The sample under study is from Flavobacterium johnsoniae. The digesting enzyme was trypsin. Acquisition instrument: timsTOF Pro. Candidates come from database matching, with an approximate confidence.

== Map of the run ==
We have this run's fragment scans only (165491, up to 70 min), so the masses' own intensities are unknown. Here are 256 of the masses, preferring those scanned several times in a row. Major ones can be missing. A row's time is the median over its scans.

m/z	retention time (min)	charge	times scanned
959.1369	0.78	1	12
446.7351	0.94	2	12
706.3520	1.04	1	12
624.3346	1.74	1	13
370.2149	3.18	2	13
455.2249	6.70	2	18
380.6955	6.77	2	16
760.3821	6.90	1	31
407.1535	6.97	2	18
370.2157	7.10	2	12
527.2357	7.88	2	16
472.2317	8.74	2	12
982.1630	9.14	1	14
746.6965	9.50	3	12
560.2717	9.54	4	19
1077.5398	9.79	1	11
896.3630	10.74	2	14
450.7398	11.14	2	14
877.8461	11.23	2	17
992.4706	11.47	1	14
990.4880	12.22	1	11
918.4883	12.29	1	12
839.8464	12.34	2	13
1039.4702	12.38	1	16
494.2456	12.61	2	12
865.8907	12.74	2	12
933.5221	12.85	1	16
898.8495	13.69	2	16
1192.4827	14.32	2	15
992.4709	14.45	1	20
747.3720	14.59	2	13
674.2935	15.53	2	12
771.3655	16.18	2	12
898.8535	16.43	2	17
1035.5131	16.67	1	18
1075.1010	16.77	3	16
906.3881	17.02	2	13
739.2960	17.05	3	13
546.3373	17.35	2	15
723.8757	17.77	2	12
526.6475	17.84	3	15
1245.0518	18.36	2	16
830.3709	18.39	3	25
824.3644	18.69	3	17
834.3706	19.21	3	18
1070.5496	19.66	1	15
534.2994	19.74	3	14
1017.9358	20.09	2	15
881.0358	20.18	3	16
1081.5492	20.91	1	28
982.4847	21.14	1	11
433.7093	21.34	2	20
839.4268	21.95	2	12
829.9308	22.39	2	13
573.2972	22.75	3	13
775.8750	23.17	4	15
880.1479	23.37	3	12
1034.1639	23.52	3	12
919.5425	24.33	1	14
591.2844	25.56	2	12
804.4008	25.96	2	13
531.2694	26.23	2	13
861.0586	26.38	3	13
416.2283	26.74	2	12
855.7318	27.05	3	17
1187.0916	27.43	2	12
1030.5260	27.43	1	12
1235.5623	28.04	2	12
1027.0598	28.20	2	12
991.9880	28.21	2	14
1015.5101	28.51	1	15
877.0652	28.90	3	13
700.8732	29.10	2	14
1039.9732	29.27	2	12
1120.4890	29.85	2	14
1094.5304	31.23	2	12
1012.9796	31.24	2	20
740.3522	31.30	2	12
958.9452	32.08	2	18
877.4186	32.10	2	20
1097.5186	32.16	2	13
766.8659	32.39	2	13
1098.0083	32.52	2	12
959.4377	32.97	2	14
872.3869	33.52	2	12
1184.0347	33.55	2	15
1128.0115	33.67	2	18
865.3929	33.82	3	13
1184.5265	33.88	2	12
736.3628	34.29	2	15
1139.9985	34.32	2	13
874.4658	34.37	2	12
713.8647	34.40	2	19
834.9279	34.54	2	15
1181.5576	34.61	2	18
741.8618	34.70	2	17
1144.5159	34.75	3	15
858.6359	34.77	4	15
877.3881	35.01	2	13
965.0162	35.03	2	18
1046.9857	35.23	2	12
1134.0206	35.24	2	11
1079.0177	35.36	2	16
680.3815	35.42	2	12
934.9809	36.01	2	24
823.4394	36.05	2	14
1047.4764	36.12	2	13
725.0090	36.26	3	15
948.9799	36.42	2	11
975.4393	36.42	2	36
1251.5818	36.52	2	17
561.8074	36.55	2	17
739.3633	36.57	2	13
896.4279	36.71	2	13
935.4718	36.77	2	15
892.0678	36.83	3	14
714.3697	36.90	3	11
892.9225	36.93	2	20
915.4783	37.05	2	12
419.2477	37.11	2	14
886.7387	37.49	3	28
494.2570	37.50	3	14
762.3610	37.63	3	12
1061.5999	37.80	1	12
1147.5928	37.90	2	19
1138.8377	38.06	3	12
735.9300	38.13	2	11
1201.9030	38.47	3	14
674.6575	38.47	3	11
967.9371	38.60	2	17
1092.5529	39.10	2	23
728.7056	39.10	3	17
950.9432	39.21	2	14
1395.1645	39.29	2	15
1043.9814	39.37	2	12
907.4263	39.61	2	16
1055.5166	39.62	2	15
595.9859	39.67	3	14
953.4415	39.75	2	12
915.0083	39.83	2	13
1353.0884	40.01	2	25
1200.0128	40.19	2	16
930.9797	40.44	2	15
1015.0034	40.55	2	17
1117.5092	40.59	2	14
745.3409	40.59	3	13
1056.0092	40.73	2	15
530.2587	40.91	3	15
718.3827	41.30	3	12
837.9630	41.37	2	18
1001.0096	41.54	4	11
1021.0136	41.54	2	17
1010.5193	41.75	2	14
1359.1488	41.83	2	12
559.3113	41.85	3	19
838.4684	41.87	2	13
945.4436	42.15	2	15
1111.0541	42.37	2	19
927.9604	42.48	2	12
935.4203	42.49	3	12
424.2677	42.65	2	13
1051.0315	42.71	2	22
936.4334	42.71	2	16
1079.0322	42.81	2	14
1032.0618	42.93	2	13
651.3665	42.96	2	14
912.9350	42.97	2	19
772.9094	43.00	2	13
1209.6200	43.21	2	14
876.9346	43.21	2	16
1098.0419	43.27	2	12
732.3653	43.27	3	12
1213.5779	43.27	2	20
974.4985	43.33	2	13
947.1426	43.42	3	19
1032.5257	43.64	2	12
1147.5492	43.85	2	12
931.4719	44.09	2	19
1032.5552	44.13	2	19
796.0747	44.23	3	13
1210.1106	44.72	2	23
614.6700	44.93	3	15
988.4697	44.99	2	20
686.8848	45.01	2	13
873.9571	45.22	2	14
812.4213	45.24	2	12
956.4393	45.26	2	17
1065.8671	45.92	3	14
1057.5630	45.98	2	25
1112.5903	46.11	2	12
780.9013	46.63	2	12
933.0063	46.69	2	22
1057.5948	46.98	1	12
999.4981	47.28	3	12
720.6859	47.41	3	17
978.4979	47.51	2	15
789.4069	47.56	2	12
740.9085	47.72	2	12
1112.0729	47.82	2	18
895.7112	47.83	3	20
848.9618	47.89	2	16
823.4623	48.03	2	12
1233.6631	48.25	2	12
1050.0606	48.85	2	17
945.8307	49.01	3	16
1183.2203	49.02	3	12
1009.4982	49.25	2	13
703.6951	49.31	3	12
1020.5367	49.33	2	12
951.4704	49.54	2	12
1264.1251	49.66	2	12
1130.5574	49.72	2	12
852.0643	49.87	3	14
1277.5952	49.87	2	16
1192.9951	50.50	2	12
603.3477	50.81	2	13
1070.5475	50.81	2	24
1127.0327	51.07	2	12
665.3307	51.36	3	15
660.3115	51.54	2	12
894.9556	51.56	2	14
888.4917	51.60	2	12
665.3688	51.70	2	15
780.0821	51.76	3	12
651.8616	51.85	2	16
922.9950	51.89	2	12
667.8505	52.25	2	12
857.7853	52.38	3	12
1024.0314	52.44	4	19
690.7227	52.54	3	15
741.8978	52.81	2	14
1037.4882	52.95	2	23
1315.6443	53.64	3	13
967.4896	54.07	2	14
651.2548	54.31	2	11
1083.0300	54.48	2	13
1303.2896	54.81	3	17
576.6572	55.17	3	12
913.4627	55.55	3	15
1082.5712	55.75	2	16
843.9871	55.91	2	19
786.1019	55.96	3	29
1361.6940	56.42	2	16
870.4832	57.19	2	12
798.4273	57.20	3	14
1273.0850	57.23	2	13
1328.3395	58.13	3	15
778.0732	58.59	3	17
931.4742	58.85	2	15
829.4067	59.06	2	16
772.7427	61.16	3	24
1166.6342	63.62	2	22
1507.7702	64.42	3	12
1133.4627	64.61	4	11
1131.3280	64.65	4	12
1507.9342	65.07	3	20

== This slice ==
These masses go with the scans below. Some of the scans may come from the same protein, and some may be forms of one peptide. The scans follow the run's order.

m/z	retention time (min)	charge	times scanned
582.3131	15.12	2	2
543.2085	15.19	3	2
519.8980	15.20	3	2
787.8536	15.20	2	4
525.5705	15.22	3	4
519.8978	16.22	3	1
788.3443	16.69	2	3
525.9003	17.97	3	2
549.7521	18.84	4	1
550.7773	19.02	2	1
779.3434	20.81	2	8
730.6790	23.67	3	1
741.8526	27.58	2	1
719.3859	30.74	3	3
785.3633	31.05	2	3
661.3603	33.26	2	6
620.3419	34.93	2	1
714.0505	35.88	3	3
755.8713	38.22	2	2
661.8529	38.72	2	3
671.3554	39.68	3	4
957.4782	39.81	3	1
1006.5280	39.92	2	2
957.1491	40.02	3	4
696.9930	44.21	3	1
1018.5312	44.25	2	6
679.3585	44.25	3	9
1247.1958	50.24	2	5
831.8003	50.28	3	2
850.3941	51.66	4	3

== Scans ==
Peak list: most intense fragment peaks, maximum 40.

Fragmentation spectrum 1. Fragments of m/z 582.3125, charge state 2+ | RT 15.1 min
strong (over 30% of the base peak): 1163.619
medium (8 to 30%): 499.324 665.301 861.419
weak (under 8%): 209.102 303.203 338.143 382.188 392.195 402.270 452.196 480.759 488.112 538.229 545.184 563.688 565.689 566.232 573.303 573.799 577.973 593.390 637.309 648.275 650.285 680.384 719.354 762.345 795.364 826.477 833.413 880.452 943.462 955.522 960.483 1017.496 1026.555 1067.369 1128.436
Candidate peptides:
1. HAENNVPVVGK 99%
Source protein: 4Fe-4S ferredoxin, iron-sulfur binding domain protein (Fjoh_1635, A5FJF2)
Peak labels:
y3 +VGK 303.203
y4 +V 402.270
y5 +P 499.324
y8 +NNV 826.477
y9 +E 955.522
y10 +A 1026.555
b2 +HA 209.102
b3 +E 338.143
b4 +N 452.196
b5 +N 566.232
b6 +V 665.301
b7 +P 762.345
b8 +V 861.419
b9 +V 960.483
b10 +G 1017.496
b6-NH3 648.275
b9-NH3 943.462
p-H2O++ 573.303
p-NH3++ 573.799
p 1163.619

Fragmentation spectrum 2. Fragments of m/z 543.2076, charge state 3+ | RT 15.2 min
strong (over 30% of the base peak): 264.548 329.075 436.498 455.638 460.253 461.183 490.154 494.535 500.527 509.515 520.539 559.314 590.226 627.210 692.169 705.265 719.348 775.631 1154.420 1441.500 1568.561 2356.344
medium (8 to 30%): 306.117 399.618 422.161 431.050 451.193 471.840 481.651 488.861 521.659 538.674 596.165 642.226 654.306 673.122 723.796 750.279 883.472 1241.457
Candidate peptides:
1. ANGEHEFAC[Carbamidomethyl]VQGQK, carrying an iron(III) ion in place of three protons (+52.911 Da) at an undetermined site 40%
Source protein: 4Fe-4S ferredoxin, iron-sulfur binding domain protein (Fjoh_1635, A5FJF2), if the peptide is right
Peak labels:
y4 460.253
y5 +V 559.314
y6 +C[Carbamidomethyl] 719.348

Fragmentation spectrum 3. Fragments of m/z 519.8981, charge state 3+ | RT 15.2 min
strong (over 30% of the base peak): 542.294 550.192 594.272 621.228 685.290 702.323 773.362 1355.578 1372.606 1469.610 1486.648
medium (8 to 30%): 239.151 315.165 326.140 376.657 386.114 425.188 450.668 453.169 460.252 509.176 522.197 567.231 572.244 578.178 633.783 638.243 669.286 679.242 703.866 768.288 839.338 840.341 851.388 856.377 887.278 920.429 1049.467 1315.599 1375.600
Candidate peptides:
1. ANGEHEFAC[Carbamidomethyl]VQGQ[Ammonia-loss]K 60%
2. ANGEHEFAC[Carbamidomethyl]VQ[Ammonia-loss]GQK 10%
Same sequence; the site is what is uncertain.
Source protein: 4Fe-4S ferredoxin, iron-sulfur binding domain protein (Fjoh_1635, A5FJF2), if the peptide is right
Peak labels, taking the likeliest candidate:
y3 +GQ[Ammonia-loss]K 315.165
y5 +VQ 542.294
y6 +C[Carbamidomethyl] 702.323
y7 +A 773.362
y8 +F 920.429
y9 +E 1049.467
y11 +EH 1315.599
y12 +G 1372.606
y13 +N 1486.648
b6 638.243
y6-NH3 685.290
y12-NH3 1355.578
y13-NH3 1469.610
b6-NH3 621.228
b7-NH3 768.288
b8-NH3 839.338

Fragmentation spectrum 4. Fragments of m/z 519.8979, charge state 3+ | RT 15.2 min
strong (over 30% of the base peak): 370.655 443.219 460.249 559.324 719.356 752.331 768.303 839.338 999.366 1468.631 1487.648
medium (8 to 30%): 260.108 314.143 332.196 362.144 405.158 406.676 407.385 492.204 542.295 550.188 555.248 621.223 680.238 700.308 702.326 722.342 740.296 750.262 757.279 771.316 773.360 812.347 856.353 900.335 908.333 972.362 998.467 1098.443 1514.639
Candidate peptides:
1. AN[Ammonia-loss]GEHEFAC[Carbamidomethyl]VQGQK 35%
Source protein: 4Fe-4S ferredoxin, iron-sulfur binding domain protein (Fjoh_1635, A5FJF2), if the peptide is right
Peak labels:
y3 +GQK 332.196
y4 +Q 460.249
y5 +V 559.324
y6 +C[Carbamidomethyl] 719.356
b6 621.223
b7 +F 768.303
b8 +A 839.338
b9 +C[Carbamidomethyl] 999.366
b10 +V 1098.443
y4-NH3 443.219
y5-NH3 542.295
y6-NH3 702.326
y7-NH3 773.360
y13-H2O 1468.631
int C[Carbamidomethyl]V 260.108

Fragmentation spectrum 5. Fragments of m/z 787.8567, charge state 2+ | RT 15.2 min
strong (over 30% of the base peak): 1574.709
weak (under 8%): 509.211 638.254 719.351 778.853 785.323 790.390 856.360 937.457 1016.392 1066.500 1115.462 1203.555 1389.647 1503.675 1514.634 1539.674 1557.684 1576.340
Candidate peptides:
1. ANGEHEFAC[Carbamidomethyl]VQGQK 99%
Source protein: 4Fe-4S ferredoxin, iron-sulfur binding domain protein (Fjoh_1635, A5FJF2)
Peak labels:
y6 719.351
y7 +A 790.390
y8 +F 937.457
y9 +E 1066.500
y10 +H 1203.555
y13 +NGE 1503.675
b5 509.211
b6 +E 638.254
b7 +F 785.323
b8 +A 856.360
b9 +C[Carbamidomethyl] 1016.392
b10 +V 1115.462
p-H2O++ 778.853
p 1574.709

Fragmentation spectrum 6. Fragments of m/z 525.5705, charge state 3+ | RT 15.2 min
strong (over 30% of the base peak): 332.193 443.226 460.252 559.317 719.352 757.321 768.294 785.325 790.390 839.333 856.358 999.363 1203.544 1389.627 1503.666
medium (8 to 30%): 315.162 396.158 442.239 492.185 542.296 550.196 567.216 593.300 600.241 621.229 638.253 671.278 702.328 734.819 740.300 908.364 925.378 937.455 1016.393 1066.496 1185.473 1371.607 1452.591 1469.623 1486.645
Same neutral mass as scan 5, in a different charge state and at about the same time. Recurring here: scan 5's b8, b9, y6, y7, y8, y9, y10 and y13.
Candidate peptides:
1. ANGEHEFAC[Carbamidomethyl]VQGQK 99%
Source protein: 4Fe-4S ferredoxin, iron-sulfur binding domain protein (Fjoh_1635, A5FJF2)
Peak labels:
y3 +GQK 332.193
y4 +Q 460.252
y5 +V 559.317
y6 +C[Carbamidomethyl] 719.352
y7 +A 790.390
y8 +F 937.455
y9 +E 1066.496
y10 +H 1203.544
y12 +GE 1389.627
y13 +N 1503.666
b6 638.253
b7 +F 785.325
b8 +A 856.358
b9 +C[Carbamidomethyl] 1016.393
y3-NH3 315.162
y4-H2O 442.239
y4-NH3 443.226
y5-NH3 542.296
y6-NH3 702.328
y12-H2O 1371.607
y13-NH3 1486.645
b5-NH3 492.185
b6-NH3 621.229
b7-NH3 768.294
b8-NH3 839.333
b9-NH3 999.363

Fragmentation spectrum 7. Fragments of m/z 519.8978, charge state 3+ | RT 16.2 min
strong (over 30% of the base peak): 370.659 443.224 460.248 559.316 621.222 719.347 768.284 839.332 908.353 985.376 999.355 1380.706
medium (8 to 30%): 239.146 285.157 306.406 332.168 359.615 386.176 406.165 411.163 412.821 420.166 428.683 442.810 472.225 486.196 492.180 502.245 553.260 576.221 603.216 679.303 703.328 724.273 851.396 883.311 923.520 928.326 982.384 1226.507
Compared with scan 6, the neutral mass is about 17.02 Da lighter. Recurring here: that scan's y4, y5 and y6. Shifted by that mass: that scan's b6 to 621.222, b8 to 839.332, b9 to 999.355.
Candidate peptides:
1. AN[Ammonia-loss]GEHEFAC[Carbamidomethyl]VQGQK 70%
Source protein: 4Fe-4S ferredoxin, iron-sulfur binding domain protein (Fjoh_1635, A5FJF2), if the peptide is right
Peak labels:
y4 460.248
y5 +V 559.316
y6 +C[Carbamidomethyl] 719.347
b5 492.180
b6 +E 621.222
b7 +F 768.284
b8 +A 839.332
b8++ 420.166
b9 +C[Carbamidomethyl] 999.355
y4-NH3 443.224
b6-H2O 603.216
b8-H2O++ 411.163

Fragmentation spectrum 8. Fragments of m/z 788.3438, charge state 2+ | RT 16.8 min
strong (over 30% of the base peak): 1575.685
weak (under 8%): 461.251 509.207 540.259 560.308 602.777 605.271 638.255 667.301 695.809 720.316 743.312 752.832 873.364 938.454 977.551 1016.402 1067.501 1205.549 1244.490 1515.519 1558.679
Relative to scan 5, this peptide measures about 0.97 Da heavier. Shared peaks include scan 5's b5, b6 and b9.
Candidate peptides:
1. ANGEHEFAC[Carbamidomethyl]VQ[Deamidated]GQK 75%
2. ANGEHEFAC[Carbamidomethyl]VQGQ[Deamidated]K 15%
Same sequence; the site is what is uncertain.
Source protein: 4Fe-4S ferredoxin, iron-sulfur binding domain protein (Fjoh_1635, A5FJF2)
Peak labels, taking the likeliest candidate:
y5 560.308
y8 +FAC[Carbamidomethyl] 938.454
y9 +E 1067.501
y10++ +H 602.777
y11++ +E 667.301
y12++ +G 695.809
y13++ +N 752.832
b5 509.207
b6 +E 638.255
b9 +FAC[Carbamidomethyl] 1016.402
b11 +VQ[Deamidated] 1244.490
p 1575.685

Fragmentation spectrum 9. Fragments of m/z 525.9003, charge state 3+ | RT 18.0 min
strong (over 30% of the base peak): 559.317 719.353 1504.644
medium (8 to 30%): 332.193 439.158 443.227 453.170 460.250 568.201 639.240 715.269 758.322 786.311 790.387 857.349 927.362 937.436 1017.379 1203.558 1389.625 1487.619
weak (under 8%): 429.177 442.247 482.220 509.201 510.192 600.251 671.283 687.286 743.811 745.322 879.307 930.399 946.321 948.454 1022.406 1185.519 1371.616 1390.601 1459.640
Against scan 5, this peptide measures about 0.98 Da heavier. Shared peaks include scan 5's y6, y7 and y10. Moved by the same mass: scan 5's b5 to 510.192, b6 to 639.240, b7 to 786.311, b8 to 857.349, b9 to 1017.379.
Candidate peptides:
1. AN[Deamidated]GEHEFAC[Carbamidomethyl]VQGQK 95%
Source protein: 4Fe-4S ferredoxin, iron-sulfur binding domain protein (Fjoh_1635, A5FJF2)
Peak labels:
y3 +GQK 332.193
y4 +Q 460.250
y5 +V 559.317
y6 +C[Carbamidomethyl] 719.353
y7 +A 790.387
y10 +HEF 1203.558
y12 +GE 1389.625
y13 +N[Deamidated] 1504.644
b5 510.192
b6 +E 639.240
b7 +F 786.311
b8 +A 857.349
b8++ 429.177
b9 +C[Carbamidomethyl] 1017.379
y4-NH3 443.227
y12-H2O 1371.616
y13-NH3 1487.619
y13-H2O++ 743.811
int N[Deamidated]GEH 439.158
int GEHE 453.170

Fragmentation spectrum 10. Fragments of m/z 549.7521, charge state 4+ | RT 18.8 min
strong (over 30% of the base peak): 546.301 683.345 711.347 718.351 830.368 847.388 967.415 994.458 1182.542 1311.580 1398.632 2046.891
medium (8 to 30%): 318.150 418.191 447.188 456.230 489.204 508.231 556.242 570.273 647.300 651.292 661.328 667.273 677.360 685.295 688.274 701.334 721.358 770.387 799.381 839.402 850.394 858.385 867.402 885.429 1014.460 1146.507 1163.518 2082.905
Candidate peptides:
1. IDRYYSSESTFEGDNERK 99%
Source protein: 4Fe-4S ferredoxin, iron-sulfur binding domain protein (Fjoh_1635, A5FJF2)
Peak labels:
y4 546.301
y5 +D 661.328
y6 +G 718.351
y7 +E 847.388
y8 +F 994.458
y10 +ST 1182.542
y11 +E 1311.580
y12 +S 1398.632
y17 2082.905
b5 711.347
b8 +SSE 1014.460
y7-NH3 830.368
b7-H2O 867.402

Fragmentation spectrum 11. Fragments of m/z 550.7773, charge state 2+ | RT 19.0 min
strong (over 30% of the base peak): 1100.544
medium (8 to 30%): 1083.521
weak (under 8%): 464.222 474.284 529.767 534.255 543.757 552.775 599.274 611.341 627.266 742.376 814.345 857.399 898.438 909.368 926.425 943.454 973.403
Candidate peptides:
1. SRDMHWLR 90%
Source protein: 4Fe-4S ferredoxin, iron-sulfur binding domain protein (Fjoh_1635, A5FJF2)
Peak labels:
y3 +WLR 474.284
y4 +H 611.341
y5 +M 742.376
y6 +D 857.399
b5 627.266
b7 +WL 926.425
a5 599.274
a7 898.438
p 1100.544

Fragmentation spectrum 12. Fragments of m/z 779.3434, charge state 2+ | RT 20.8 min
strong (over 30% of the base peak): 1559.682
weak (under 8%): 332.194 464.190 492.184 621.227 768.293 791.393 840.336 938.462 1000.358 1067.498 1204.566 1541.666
Candidate peptides:
1. AN[Ammonia-loss]GEHEFAC[Carbamidomethyl]VQGQK 35%
Source protein: 4Fe-4S ferredoxin, iron-sulfur binding domain protein (Fjoh_1635, A5FJF2), if the peptide is right
Peak labels:
y3 +GQK 332.194
b5 492.184
b6 +E 621.227
b7 +F 768.293
a5 464.190

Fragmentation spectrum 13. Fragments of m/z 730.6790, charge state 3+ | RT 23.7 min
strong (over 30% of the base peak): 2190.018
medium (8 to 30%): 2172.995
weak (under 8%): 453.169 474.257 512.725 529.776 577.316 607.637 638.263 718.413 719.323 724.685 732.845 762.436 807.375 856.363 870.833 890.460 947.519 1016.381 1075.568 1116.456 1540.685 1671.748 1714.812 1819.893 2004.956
Candidate peptides:
1. ANGEHEFAC[Carbamidomethyl]VQGQK[Carbamidomethyl]TLMGR 40%
Source protein: 4Fe-4S ferredoxin, iron-sulfur binding domain protein (Fjoh_1635, A5FJF2), if the peptide is right
Peak labels:
y5 577.316
y6 +K[Carbamidomethyl] 762.436
y8 +GQ 947.519
y8++ 474.257
y9 +Q 1075.568
y17 2004.956
b6 638.263
b8 +FA 856.363
b9 +C[Carbamidomethyl] 1016.381
b14++ 807.375
y9-NH3++ 529.776
p-H2O+++ 724.685

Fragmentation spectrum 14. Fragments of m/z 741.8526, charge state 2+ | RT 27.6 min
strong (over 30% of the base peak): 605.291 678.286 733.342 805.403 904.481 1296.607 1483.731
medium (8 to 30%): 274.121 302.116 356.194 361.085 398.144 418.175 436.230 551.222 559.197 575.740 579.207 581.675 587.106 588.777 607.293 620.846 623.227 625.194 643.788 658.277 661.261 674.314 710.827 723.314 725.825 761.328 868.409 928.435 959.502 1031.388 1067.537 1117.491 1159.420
Candidate peptides:
1. WDNYVTVSNADAK 99%
Source protein: 4Fe-4S ferredoxin, iron-sulfur binding domain protein (Fjoh_1635, A5FJF2)
Peak labels:
y6 605.291
y8 +TV 805.403
y9 +V 904.481
y10 +Y 1067.537
y12 +DN 1296.607
b2 +WD 302.116
b5 +NYV 678.286
b3-H2O 398.144
b5-NH3 661.261
b6-H2O 761.328
a2 274.121
p-NH3++ 733.342

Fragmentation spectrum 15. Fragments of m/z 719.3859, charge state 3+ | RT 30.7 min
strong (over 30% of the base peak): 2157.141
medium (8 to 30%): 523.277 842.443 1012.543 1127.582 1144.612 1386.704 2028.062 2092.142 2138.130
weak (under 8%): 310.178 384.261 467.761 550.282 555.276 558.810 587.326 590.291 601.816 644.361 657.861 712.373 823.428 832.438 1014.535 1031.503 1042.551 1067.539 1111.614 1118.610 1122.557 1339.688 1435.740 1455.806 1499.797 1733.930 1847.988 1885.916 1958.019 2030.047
Candidate peptides:
1. KAALKEEM[Oxidation]QVGINAYALYK 45%
2. KAALKEEM[Oxidation]QVGLNAYALYK 45%
Mass alone cannot separate the I and L versions.
Source protein: 4Fe-4S ferredoxin, iron-sulfur binding domain protein (Fjoh_1635, A5FJF2)
Peak labels, taking the likeliest candidate:
y2 +YK 310.178
y7 842.443
y9 +GI 1012.543
y10 +V 1111.614
y12 +M[Oxidation]Q 1386.704
y18 2028.062
y18++ 1014.535
b4 384.261
b9++ 523.277
b10 +V 1144.612
b12++ +GI 657.861
b14 +NA 1499.797
b10-NH3 1127.582
b15-NH3++ 823.428

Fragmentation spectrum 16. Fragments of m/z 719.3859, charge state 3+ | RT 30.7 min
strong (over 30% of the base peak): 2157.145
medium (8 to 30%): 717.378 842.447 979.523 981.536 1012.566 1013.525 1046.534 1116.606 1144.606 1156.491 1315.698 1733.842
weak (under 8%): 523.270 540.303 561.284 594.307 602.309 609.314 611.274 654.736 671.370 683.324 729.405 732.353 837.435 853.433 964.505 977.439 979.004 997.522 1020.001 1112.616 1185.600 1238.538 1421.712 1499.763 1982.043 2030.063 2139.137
Candidate peptides:
1. KAALKEEM[Oxidation]QVGINAYALYK 45%
2. KAALKEEM[Oxidation]QVGLNAYALYK 45%
Mass alone cannot separate the I and L versions.
Source protein: 4Fe-4S ferredoxin, iron-sulfur binding domain protein (Fjoh_1635, A5FJF2)
Peak labels, taking the likeliest candidate:
y7 842.447
y9 +GI 1012.566
y17++ 979.004
b9++ 523.270
b10 +V 1144.606
b14 1499.763
b9-CH4SO 981.536
a10 1116.606

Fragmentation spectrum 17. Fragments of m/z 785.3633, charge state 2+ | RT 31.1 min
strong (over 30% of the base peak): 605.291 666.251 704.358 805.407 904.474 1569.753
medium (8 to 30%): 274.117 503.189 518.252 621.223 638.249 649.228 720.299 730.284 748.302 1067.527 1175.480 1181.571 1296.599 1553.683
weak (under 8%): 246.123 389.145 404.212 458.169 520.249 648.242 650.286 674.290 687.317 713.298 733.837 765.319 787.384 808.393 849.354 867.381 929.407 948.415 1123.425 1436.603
Against scan 14, this peptide measures about 87.02 Da heavier. The peaks in common include that scan's y6, y8, y9, y10 and y12. Shifted by that mass: that scan's b2 to 389.145 (b3 here), b5 to 765.319 (b6 here).
Candidate peptides:
1. SWDNYVTVSNADAK 99%
Source protein: 4Fe-4S ferredoxin, iron-sulfur binding domain protein (Fjoh_1635, A5FJF2)
Peak labels:
y4 404.212
y5 +N 518.252
y6 +S 605.291
y7 +V 704.358
y8 +T 805.407
y9 +V 904.474
y10 +Y 1067.527
y11 +N 1181.571
y12 +D 1296.599
b2 +SW 274.117
b3 +D 389.145
b4 +N 503.189
b5 +Y 666.251
b6 +V 765.319
y8-H2O 787.384
b5-H2O 648.242
b5-NH3 649.228
b6-NH3 748.302
b7-NH3 849.354
b8-NH3 948.415
a2 246.123

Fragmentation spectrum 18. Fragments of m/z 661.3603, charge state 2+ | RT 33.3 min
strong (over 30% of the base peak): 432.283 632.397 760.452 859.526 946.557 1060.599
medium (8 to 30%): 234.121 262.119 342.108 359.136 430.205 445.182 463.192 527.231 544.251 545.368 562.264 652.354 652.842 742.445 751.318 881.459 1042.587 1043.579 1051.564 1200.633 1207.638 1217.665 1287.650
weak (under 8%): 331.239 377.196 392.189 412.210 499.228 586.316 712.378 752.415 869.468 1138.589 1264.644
Candidate peptides:
1. NFNSVQSITLAK 99%
Source protein: 4Fe-4S ferredoxin, iron-sulfur binding domain protein (Fjoh_1635, A5FJF2)
Peak labels:
y3 +LAK 331.239
y4 +T 432.283
y5 +I 545.368
y6 +S 632.397
y7 +Q 760.452
y8 +V 859.526
y9 +S 946.557
y10 +N 1060.599
b2 +NF 262.119
b4 +NS 463.192
b5 +V 562.264
y7-H2O 742.445
y10-H2O 1042.587
y10-NH3 1043.579
b3-NH3 359.136
b4-H2O 445.182
b5-H2O 544.251
a2 234.121
p-H2O++ 652.354
p-NH3++ 652.842

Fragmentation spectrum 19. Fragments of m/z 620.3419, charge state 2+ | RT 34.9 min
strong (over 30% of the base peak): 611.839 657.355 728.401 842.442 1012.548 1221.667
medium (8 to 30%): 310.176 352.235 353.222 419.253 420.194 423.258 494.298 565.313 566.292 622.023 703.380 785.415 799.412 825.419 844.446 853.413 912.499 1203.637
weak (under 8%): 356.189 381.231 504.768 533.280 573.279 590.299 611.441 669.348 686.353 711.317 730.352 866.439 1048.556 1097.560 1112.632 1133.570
Candidate peptides:
1. QVGINAYALYK 50%
2. QVGLNAYALYK 50%
Mass alone cannot separate the I and L versions.
Source protein: 4Fe-4S ferredoxin, iron-sulfur binding domain protein (Fjoh_1635, A5FJF2)
Peak labels, taking the likeliest candidate:
y2 +YK 310.176
y3 +L 423.258
y4 +A 494.298
y5 +Y 657.355
y6 +A 728.401
y7 +N 842.442
y9 +GI 1012.548
y6-NH3++ 356.189
y7-NH3 825.419
b6-H2O 565.313
b6-NH3 566.292
b8-H2O 799.412
b9-H2O 912.499

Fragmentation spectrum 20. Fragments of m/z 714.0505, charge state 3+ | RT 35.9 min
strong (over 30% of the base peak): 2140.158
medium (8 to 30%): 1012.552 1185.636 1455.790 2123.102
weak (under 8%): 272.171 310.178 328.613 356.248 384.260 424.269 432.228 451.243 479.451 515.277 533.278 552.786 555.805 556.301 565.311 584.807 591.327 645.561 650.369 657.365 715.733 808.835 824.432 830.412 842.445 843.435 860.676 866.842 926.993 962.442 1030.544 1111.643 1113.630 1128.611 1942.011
Candidate peptides:
1. KAALKEEMQVGINAYALYK 45%
2. KAALKEEMQVGLNAYALYK 45%
Mass alone cannot separate the I and L versions.
Source protein: 4Fe-4S ferredoxin, iron-sulfur binding domain protein (Fjoh_1635, A5FJF2)
Peak labels, taking the likeliest candidate:
y2 +YK 310.178
y5 +YAL 657.365
y7 +NA 842.445
y9 +GI 1012.552
b4 384.260
b8++ 451.243
b9++ +Q 515.277
b10 +V 1128.611
b11 +G 1185.636
y16-NH3++ 926.993
b10-H2O++ 555.805
b10-NH3++ 556.301
b11-NH3++ 584.807
p 2140.158

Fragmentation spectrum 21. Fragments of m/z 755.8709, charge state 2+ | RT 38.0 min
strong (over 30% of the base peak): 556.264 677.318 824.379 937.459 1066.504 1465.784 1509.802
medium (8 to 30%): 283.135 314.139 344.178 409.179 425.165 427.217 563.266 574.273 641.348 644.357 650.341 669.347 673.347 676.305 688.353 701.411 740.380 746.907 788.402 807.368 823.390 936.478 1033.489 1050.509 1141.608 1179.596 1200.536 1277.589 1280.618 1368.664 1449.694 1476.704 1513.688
Candidate peptides:
1. ETTLEIFNTQ[Deamidated]DAK 85%
2. ETTLEIFN[Deamidated]TQDAK 5%
Same sequence; the site is what is uncertain.
Source protein: 4Fe-4S ferredoxin, iron-sulfur binding domain protein (Fjoh_1635, A5FJF2)
Peak labels, taking the likeliest candidate:
y5 563.266
y6 +N 677.318
y7 +F 824.379
y8 +I 937.459
y9 +E 1066.504
y10 +L 1179.596
y11 +T 1280.618
b5 574.273
b3-H2O 314.139
b4-H2O 427.217
b5-H2O 556.264
b6-H2O 669.347

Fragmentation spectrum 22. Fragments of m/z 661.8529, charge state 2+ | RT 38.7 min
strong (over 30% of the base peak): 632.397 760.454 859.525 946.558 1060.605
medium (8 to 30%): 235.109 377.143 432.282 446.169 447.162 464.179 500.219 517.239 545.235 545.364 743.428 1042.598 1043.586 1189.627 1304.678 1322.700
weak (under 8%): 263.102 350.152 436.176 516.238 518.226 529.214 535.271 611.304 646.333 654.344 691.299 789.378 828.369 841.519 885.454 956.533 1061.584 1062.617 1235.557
Against scan 18, the neutral mass is about 0.99 Da heavier. Shared peaks include scan 18's y4, y5, y6, y7, y8, y9 and y10. Moved by the same mass: that scan's b2 to 263.102, b4 to 464.179.
Candidate peptides:
1. N[Deamidated]FNSVQSITLAK 95%
Source protein: 4Fe-4S ferredoxin, iron-sulfur binding domain protein (Fjoh_1635, A5FJF2)
Peak labels:
y4 432.282
y5 +I 545.364
y6 +S 632.397
y7 +Q 760.454
y8 +V 859.525
y9 +S 946.558
y10 +N 1060.605
b2 +N[Deamidated]F 263.102
b3 +N 377.143
b4 +S 464.179
b6 +VQ 691.299
y7-NH3 743.428
y8-H2O 841.519
y10-H2O 1042.598
y10-NH3 1043.586
b4-H2O 446.169
b5-H2O 545.235
a2 235.109
p 1322.700

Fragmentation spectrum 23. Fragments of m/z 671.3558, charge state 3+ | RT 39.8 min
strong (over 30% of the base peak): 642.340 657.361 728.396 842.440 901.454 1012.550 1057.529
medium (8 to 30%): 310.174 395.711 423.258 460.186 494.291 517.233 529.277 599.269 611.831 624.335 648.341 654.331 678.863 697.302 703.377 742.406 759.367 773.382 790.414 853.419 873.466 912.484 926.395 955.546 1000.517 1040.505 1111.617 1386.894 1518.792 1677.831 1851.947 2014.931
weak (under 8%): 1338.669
Candidate peptides:
1. AALKEEMQVGINAYALYK 50%
2. AALKEEMQVGLNAYALYK 50%
Mass alone cannot separate the I and L versions.
Source protein: 4Fe-4S ferredoxin, iron-sulfur binding domain protein (Fjoh_1635, A5FJF2)
Peak labels, taking the likeliest candidate:
y2 +YK 310.174
y3 +L 423.258
y4 +A 494.291
y5 +Y 657.361
y6 +A 728.396
y7 +N 842.440
y9 +GI 1012.550
y10 +V 1111.617
b6 642.340
b7 +M 773.382
b8 +Q 901.454
b9 +V 1000.517
b10 +G 1057.529
b10++ 529.277
b14 1518.792
y11-NH3++ 611.831
y16-H2O 1851.947
b6-H2O 624.335
b10-NH3 1040.505
b13-NH3 1338.669

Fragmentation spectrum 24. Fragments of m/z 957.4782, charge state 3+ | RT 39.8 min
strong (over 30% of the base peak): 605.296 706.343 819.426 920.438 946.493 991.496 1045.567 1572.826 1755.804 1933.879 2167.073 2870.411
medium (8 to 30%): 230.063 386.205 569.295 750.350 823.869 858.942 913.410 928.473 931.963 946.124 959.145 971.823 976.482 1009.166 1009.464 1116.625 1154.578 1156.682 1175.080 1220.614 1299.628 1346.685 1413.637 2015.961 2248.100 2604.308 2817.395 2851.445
Candidate peptides:
1. KFNLSNEIVANGGLN[Deamidated]GSYATITTADGNK 50%
2. KFNLSNEIVAN[Deamidated]GGLNGSYATITTADGNK 25%
Same sequence; the site is what is uncertain.
Source protein: 4Fe-4S ferredoxin, iron-sulfur binding domain protein (Fjoh_1635, A5FJF2), if the peptide is right
Peak labels, taking the likeliest candidate:
y6 605.296
y7 +T 706.343
y8 +I 819.426
y10 +AT 991.496
y11 +Y 1154.578
y14 +N[Deamidated]GS 1413.637
y22 2167.073
b8 946.493
b9 +V 1045.567
b10 +A 1116.625
b15 1572.826
b17++ +GS 858.942
b8-H2O 928.473
b18-NH3++ 931.963
b22-H2O 2248.100
b23-H2O++ 1175.080

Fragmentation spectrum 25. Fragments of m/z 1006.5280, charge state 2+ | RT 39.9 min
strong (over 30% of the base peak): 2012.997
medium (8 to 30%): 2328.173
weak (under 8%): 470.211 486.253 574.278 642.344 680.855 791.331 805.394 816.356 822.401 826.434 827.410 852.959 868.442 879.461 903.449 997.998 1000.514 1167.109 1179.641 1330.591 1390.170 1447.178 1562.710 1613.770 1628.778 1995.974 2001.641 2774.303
Candidate peptides:
1. AALKEEMQVGINAYALYK 30%
2. AALKEEMQVGLNAYALYK 30%
Mass alone cannot separate the I and L versions.
Source protein: 4Fe-4S ferredoxin, iron-sulfur binding domain protein (Fjoh_1635, A5FJF2), if the peptide is right
Peak labels, taking the likeliest candidate:
y14 1628.778
b6 642.344
b9 +MQV 1000.514
p-NH3++ 997.998

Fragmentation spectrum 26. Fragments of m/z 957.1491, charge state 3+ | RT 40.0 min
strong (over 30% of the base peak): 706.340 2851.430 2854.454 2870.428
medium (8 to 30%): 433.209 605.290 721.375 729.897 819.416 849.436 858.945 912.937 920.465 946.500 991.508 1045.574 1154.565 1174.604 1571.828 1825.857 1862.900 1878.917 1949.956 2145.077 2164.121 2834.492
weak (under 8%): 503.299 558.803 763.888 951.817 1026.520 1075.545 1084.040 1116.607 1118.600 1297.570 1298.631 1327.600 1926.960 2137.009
Candidate peptides:
1. KFNLSNEIVANGGLNGSYATITTADGNK 90%
Source protein: 4Fe-4S ferredoxin, iron-sulfur binding domain protein (Fjoh_1635, A5FJF2)
Peak labels:
y4 433.209
y6 +TA 605.290
y7 +T 706.340
y8 +I 819.416
y9 +T 920.465
y10 +A 991.508
y11 +Y 1154.565
y13 +GS 1298.631
y19++ 912.937
b4 503.299
b8 946.500
b9 +V 1045.574
b10 +A 1116.607
b10++ 558.803
b15 1571.828
b18 +GSY 1878.917
b19 +A 1949.956
b21 +TI 2164.121
b17-H2O++ 849.436
b23-H2O++ 1174.604

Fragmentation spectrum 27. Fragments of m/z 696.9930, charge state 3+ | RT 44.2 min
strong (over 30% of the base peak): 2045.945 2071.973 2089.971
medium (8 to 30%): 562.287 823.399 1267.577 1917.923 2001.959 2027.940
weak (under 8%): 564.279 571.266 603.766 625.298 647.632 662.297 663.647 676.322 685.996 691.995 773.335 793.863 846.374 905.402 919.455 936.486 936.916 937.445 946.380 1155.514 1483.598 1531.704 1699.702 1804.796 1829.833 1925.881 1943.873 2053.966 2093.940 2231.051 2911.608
Candidate peptides:
1. GDIIKETTLEIFNTQDAK plus an iron(III) ion in place of three protons (+52.911 Da), site not determined 40%
Source protein: 4Fe-4S ferredoxin, iron-sulfur binding domain protein (Fjoh_1635, A5FJF2), if the peptide is right
Peak labels:
y5 562.287
y6 +N 676.322
y7 +F 823.399
y8 +I 936.486
y8-NH3 919.455

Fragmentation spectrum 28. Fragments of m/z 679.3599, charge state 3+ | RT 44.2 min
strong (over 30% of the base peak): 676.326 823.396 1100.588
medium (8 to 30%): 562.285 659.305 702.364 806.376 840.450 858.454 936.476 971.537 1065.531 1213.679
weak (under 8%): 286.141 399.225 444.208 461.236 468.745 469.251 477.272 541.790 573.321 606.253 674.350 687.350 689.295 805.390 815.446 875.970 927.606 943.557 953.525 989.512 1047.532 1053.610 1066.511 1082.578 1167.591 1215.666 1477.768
Candidate peptides:
1. GDIIKETTLEIFNTQDAK 99%
Source protein: 4Fe-4S ferredoxin, iron-sulfur binding domain protein (Fjoh_1635, A5FJF2)
Peak labels:
y4 461.236
y5 +T 562.285
y6 +N 676.326
y7 +F 823.396
y8 +I 936.476
y8++ 468.745
y9 +E 1065.531
y15++ 875.970
b3 +GDI 286.141
b4 +I 399.225
b8 858.454
b9 +L 971.537
b10 +E 1100.588
b11 +I 1213.679
y4-NH3 444.208
y6-NH3 659.305
y7-H2O 805.390
y7-NH3 806.376
b8-H2O 840.450
b9-H2O 953.525
b9-H2O++ 477.272
b10-H2O 1082.578
b10-H2O++ 541.790

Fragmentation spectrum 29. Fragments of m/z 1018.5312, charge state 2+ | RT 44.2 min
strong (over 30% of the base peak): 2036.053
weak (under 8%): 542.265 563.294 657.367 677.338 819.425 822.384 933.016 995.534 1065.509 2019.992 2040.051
Candidate peptides:
1. GDIIKETTLEIFNTQDAK 60%
Source protein: 4Fe-4S ferredoxin, iron-sulfur binding domain protein (Fjoh_1635, A5FJF2), if the peptide is right
Peak labels:
y9 1065.509
y14++ 819.425
p 2036.053

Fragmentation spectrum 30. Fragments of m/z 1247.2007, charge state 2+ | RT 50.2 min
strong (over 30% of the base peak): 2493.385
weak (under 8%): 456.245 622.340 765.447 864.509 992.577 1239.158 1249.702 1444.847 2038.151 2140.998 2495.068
Candidate peptides:
1. LENVPVIVQPGQAVGTVGLAVGYGR 60%
Source protein: 4Fe-4S ferredoxin, iron-sulfur binding domain protein (Fjoh_1635, A5FJF2), if the peptide is right
Peak labels:
y6 622.340
y21 2038.151
b4 456.245
b7 +PVI 765.447
b8 +V 864.509
b9 +Q 992.577
p 2493.385

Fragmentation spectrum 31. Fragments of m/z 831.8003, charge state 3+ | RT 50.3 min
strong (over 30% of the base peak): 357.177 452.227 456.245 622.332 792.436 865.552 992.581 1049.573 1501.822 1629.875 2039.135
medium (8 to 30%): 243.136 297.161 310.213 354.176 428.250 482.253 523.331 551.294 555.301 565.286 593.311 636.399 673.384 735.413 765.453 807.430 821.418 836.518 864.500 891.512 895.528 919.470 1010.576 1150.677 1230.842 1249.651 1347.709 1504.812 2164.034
Candidate peptides:
1. LENVPVIVQPGQAVGTVGLAVGYGR 99%
Source protein: 4Fe-4S ferredoxin, iron-sulfur binding domain protein (Fjoh_1635, A5FJF2)
Peak labels:
y4 452.227
y5 +V 551.294
y6 +A 622.332
y7 +L 735.413
y8 +G 792.436
y9 +V 891.512
y11 +GT 1049.573
y17 1629.875
b2 +LE 243.136
b3 +N 357.177
b4 +V 456.245
b7 +PVI 765.453
b9 +VQ 992.581
b15 1501.822
y21-H2O++ 1010.576
a4 428.250
int PVI 310.213
int PGQA 354.176

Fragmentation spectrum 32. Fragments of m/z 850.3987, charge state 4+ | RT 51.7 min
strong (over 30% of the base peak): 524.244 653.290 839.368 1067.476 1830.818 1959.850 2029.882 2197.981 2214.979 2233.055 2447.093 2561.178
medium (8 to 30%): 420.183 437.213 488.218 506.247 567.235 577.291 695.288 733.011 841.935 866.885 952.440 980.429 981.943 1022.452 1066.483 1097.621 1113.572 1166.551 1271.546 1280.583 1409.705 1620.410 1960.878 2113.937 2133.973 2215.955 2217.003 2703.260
Candidate peptides:
1. HWNEQPMVSLDHQEVEATTVDLWESFDR 90%
Source protein: 4Fe-4S ferredoxin, iron-sulfur binding domain protein (Fjoh_1635, A5FJF2)
Peak labels:
y3 +FDR 437.213
y4 +S 524.244
y5 +E 653.290
y6 +W 839.368
y6++ 420.183
y7 +L 952.440
y8 +D 1067.476
y9 +V 1166.551
b4 567.235
b5 +Q 695.288
b8 +PMV 1022.452
b15 1830.818
b16 +E 1959.850
b16++ 980.429
b18++ +AT 1066.483
b21 +TVD 2447.093
b22++ +L 1280.583
b18-H2O 2113.937
b19-H2O 2214.979
b19-NH3 2215.955

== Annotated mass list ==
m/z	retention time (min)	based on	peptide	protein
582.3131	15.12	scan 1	HAENNVPVVGK	4Fe-4S ferredoxin, iron-sulfur binding domain protein (A5FJF2)
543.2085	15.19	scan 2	ANGEHEFAC[Carbamidomethyl]VQGQK and an iron(III) ion in place of three protons (+52.911 Da), position not fixed by the fragments (only a guess)	4Fe-4S ferredoxin, iron-sulfur binding domain protein (A5FJF2), if the peptide is right
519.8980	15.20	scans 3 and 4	ANGEHEFAC[Carbamidomethyl]VQGQ[Ammonia-loss]K (uncertain)	4Fe-4S ferredoxin, iron-sulfur binding domain protein (A5FJF2), if the peptide is right
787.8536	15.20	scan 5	ANGEHEFAC[Carbamidomethyl]VQGQK	4Fe-4S ferredoxin, iron-sulfur binding domain protein (A5FJF2)
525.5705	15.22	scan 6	ANGEHEFAC[Carbamidomethyl]VQGQK	4Fe-4S ferredoxin, iron-sulfur binding domain protein (A5FJF2)
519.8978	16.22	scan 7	AN[Ammonia-loss]GEHEFAC[Carbamidomethyl]VQGQK (uncertain)	4Fe-4S ferredoxin, iron-sulfur binding domain protein (A5FJF2), if the peptide is right
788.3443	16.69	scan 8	ANGEHEFAC[Carbamidomethyl]VQ[Deamidated]GQK (site uncertain)	4Fe-4S ferredoxin, iron-sulfur binding domain protein (A5FJF2)
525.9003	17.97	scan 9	AN[Deamidated]GEHEFAC[Carbamidomethyl]VQGQK	4Fe-4S ferredoxin, iron-sulfur binding domain protein (A5FJF2)
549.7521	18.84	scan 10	IDRYYSSESTFEGDNERK	4Fe-4S ferredoxin, iron-sulfur binding domain protein (A5FJF2)
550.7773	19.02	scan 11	SRDMHWLR	4Fe-4S ferredoxin, iron-sulfur binding domain protein (A5FJF2)
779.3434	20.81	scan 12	AN[Ammonia-loss]GEHEFAC[Carbamidomethyl]VQGQK (only a guess)	4Fe-4S ferredoxin, iron-sulfur binding domain protein (A5FJF2), if the peptide is right
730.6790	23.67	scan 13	ANGEHEFAC[Carbamidomethyl]VQGQK[Carbamidomethyl]TLMGR (only a guess)	4Fe-4S ferredoxin, iron-sulfur binding domain protein (A5FJF2), if the peptide is right
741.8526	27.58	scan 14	WDNYVTVSNADAK	4Fe-4S ferredoxin, iron-sulfur binding domain protein (A5FJF2)
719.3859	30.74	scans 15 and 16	KAALKEEM[Oxidation]QVGINAYALYK (I or L uncertain)	4Fe-4S ferredoxin, iron-sulfur binding domain protein (A5FJF2)
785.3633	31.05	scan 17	SWDNYVTVSNADAK	4Fe-4S ferredoxin, iron-sulfur binding domain protein (A5FJF2)
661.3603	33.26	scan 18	NFNSVQSITLAK	4Fe-4S ferredoxin, iron-sulfur binding domain protein (A5FJF2)
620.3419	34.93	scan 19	QVGINAYALYK (I or L uncertain)	4Fe-4S ferredoxin, iron-sulfur binding domain protein (A5FJF2)
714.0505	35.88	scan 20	KAALKEEMQVGINAYALYK (I or L uncertain)	4Fe-4S ferredoxin, iron-sulfur binding domain protein (A5FJF2)
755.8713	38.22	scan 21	ETTLEIFNTQ[Deamidated]DAK (site uncertain)	4Fe-4S ferredoxin, iron-sulfur binding domain protein (A5FJF2)
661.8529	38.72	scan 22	N[Deamidated]FNSVQSITLAK	4Fe-4S ferredoxin, iron-sulfur binding domain protein (A5FJF2)
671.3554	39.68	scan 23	AALKEEMQVGINAYALYK (I or L uncertain)	4Fe-4S ferredoxin, iron-sulfur binding domain protein (A5FJF2)
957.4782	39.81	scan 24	KFNLSNEIVANGGLN[Deamidated]GSYATITTADGNK (only a guess)	4Fe-4S ferredoxin, iron-sulfur binding domain protein (A5FJF2), if the peptide is right
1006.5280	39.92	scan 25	AALKEEMQVGINAYALYK (only a guess)	4Fe-4S ferredoxin, iron-sulfur binding domain protein (A5FJF2), if the peptide is right
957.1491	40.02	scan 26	KFNLSNEIVANGGLNGSYATITTADGNK	4Fe-4S ferredoxin, iron-sulfur binding domain protein (A5FJF2)
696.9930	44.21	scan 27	GDIIKETTLEIFNTQDAK plus an iron(III) ion in place of three protons (+52.911 Da), site not determined (only a guess)	4Fe-4S ferredoxin, iron-sulfur binding domain protein (A5FJF2), if the peptide is right
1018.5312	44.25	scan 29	GDIIKETTLEIFNTQDAK (uncertain)	4Fe-4S ferredoxin, iron-sulfur binding domain protein (A5FJF2), if the peptide is right
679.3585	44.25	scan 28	GDIIKETTLEIFNTQDAK	4Fe-4S ferredoxin, iron-sulfur binding domain protein (A5FJF2)
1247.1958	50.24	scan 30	LENVPVIVQPGQAVGTVGLAVGYGR (uncertain)	4Fe-4S ferredoxin, iron-sulfur binding domain protein (A5FJF2), if the peptide is right
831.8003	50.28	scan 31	LENVPVIVQPGQAVGTVGLAVGYGR	4Fe-4S ferredoxin, iron-sulfur binding domain protein (A5FJF2)
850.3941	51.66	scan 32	HWNEQPMVSLDHQEVEATTVDLWESFDR	4Fe-4S ferredoxin, iron-sulfur binding domain protein (A5FJF2)

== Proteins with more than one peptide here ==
- Scans 1, 5, 6, 8, 9, 10, 11, 14, 15, 16, 17, 18, 19, 20, 21, 22, 23, 26, 28, 31 and 32: 15 peptides of 4Fe-4S ferredoxin, iron-sulfur binding domain protein (Fjoh_1635, A5FJF2). These scans cover residues 586-697, 703-748, 774-784 and 790-815 of its 1019 residues. Scans 2, 3, 4, 7, 12, 13, 24, 25, 27, 29 and 30 may belong here too.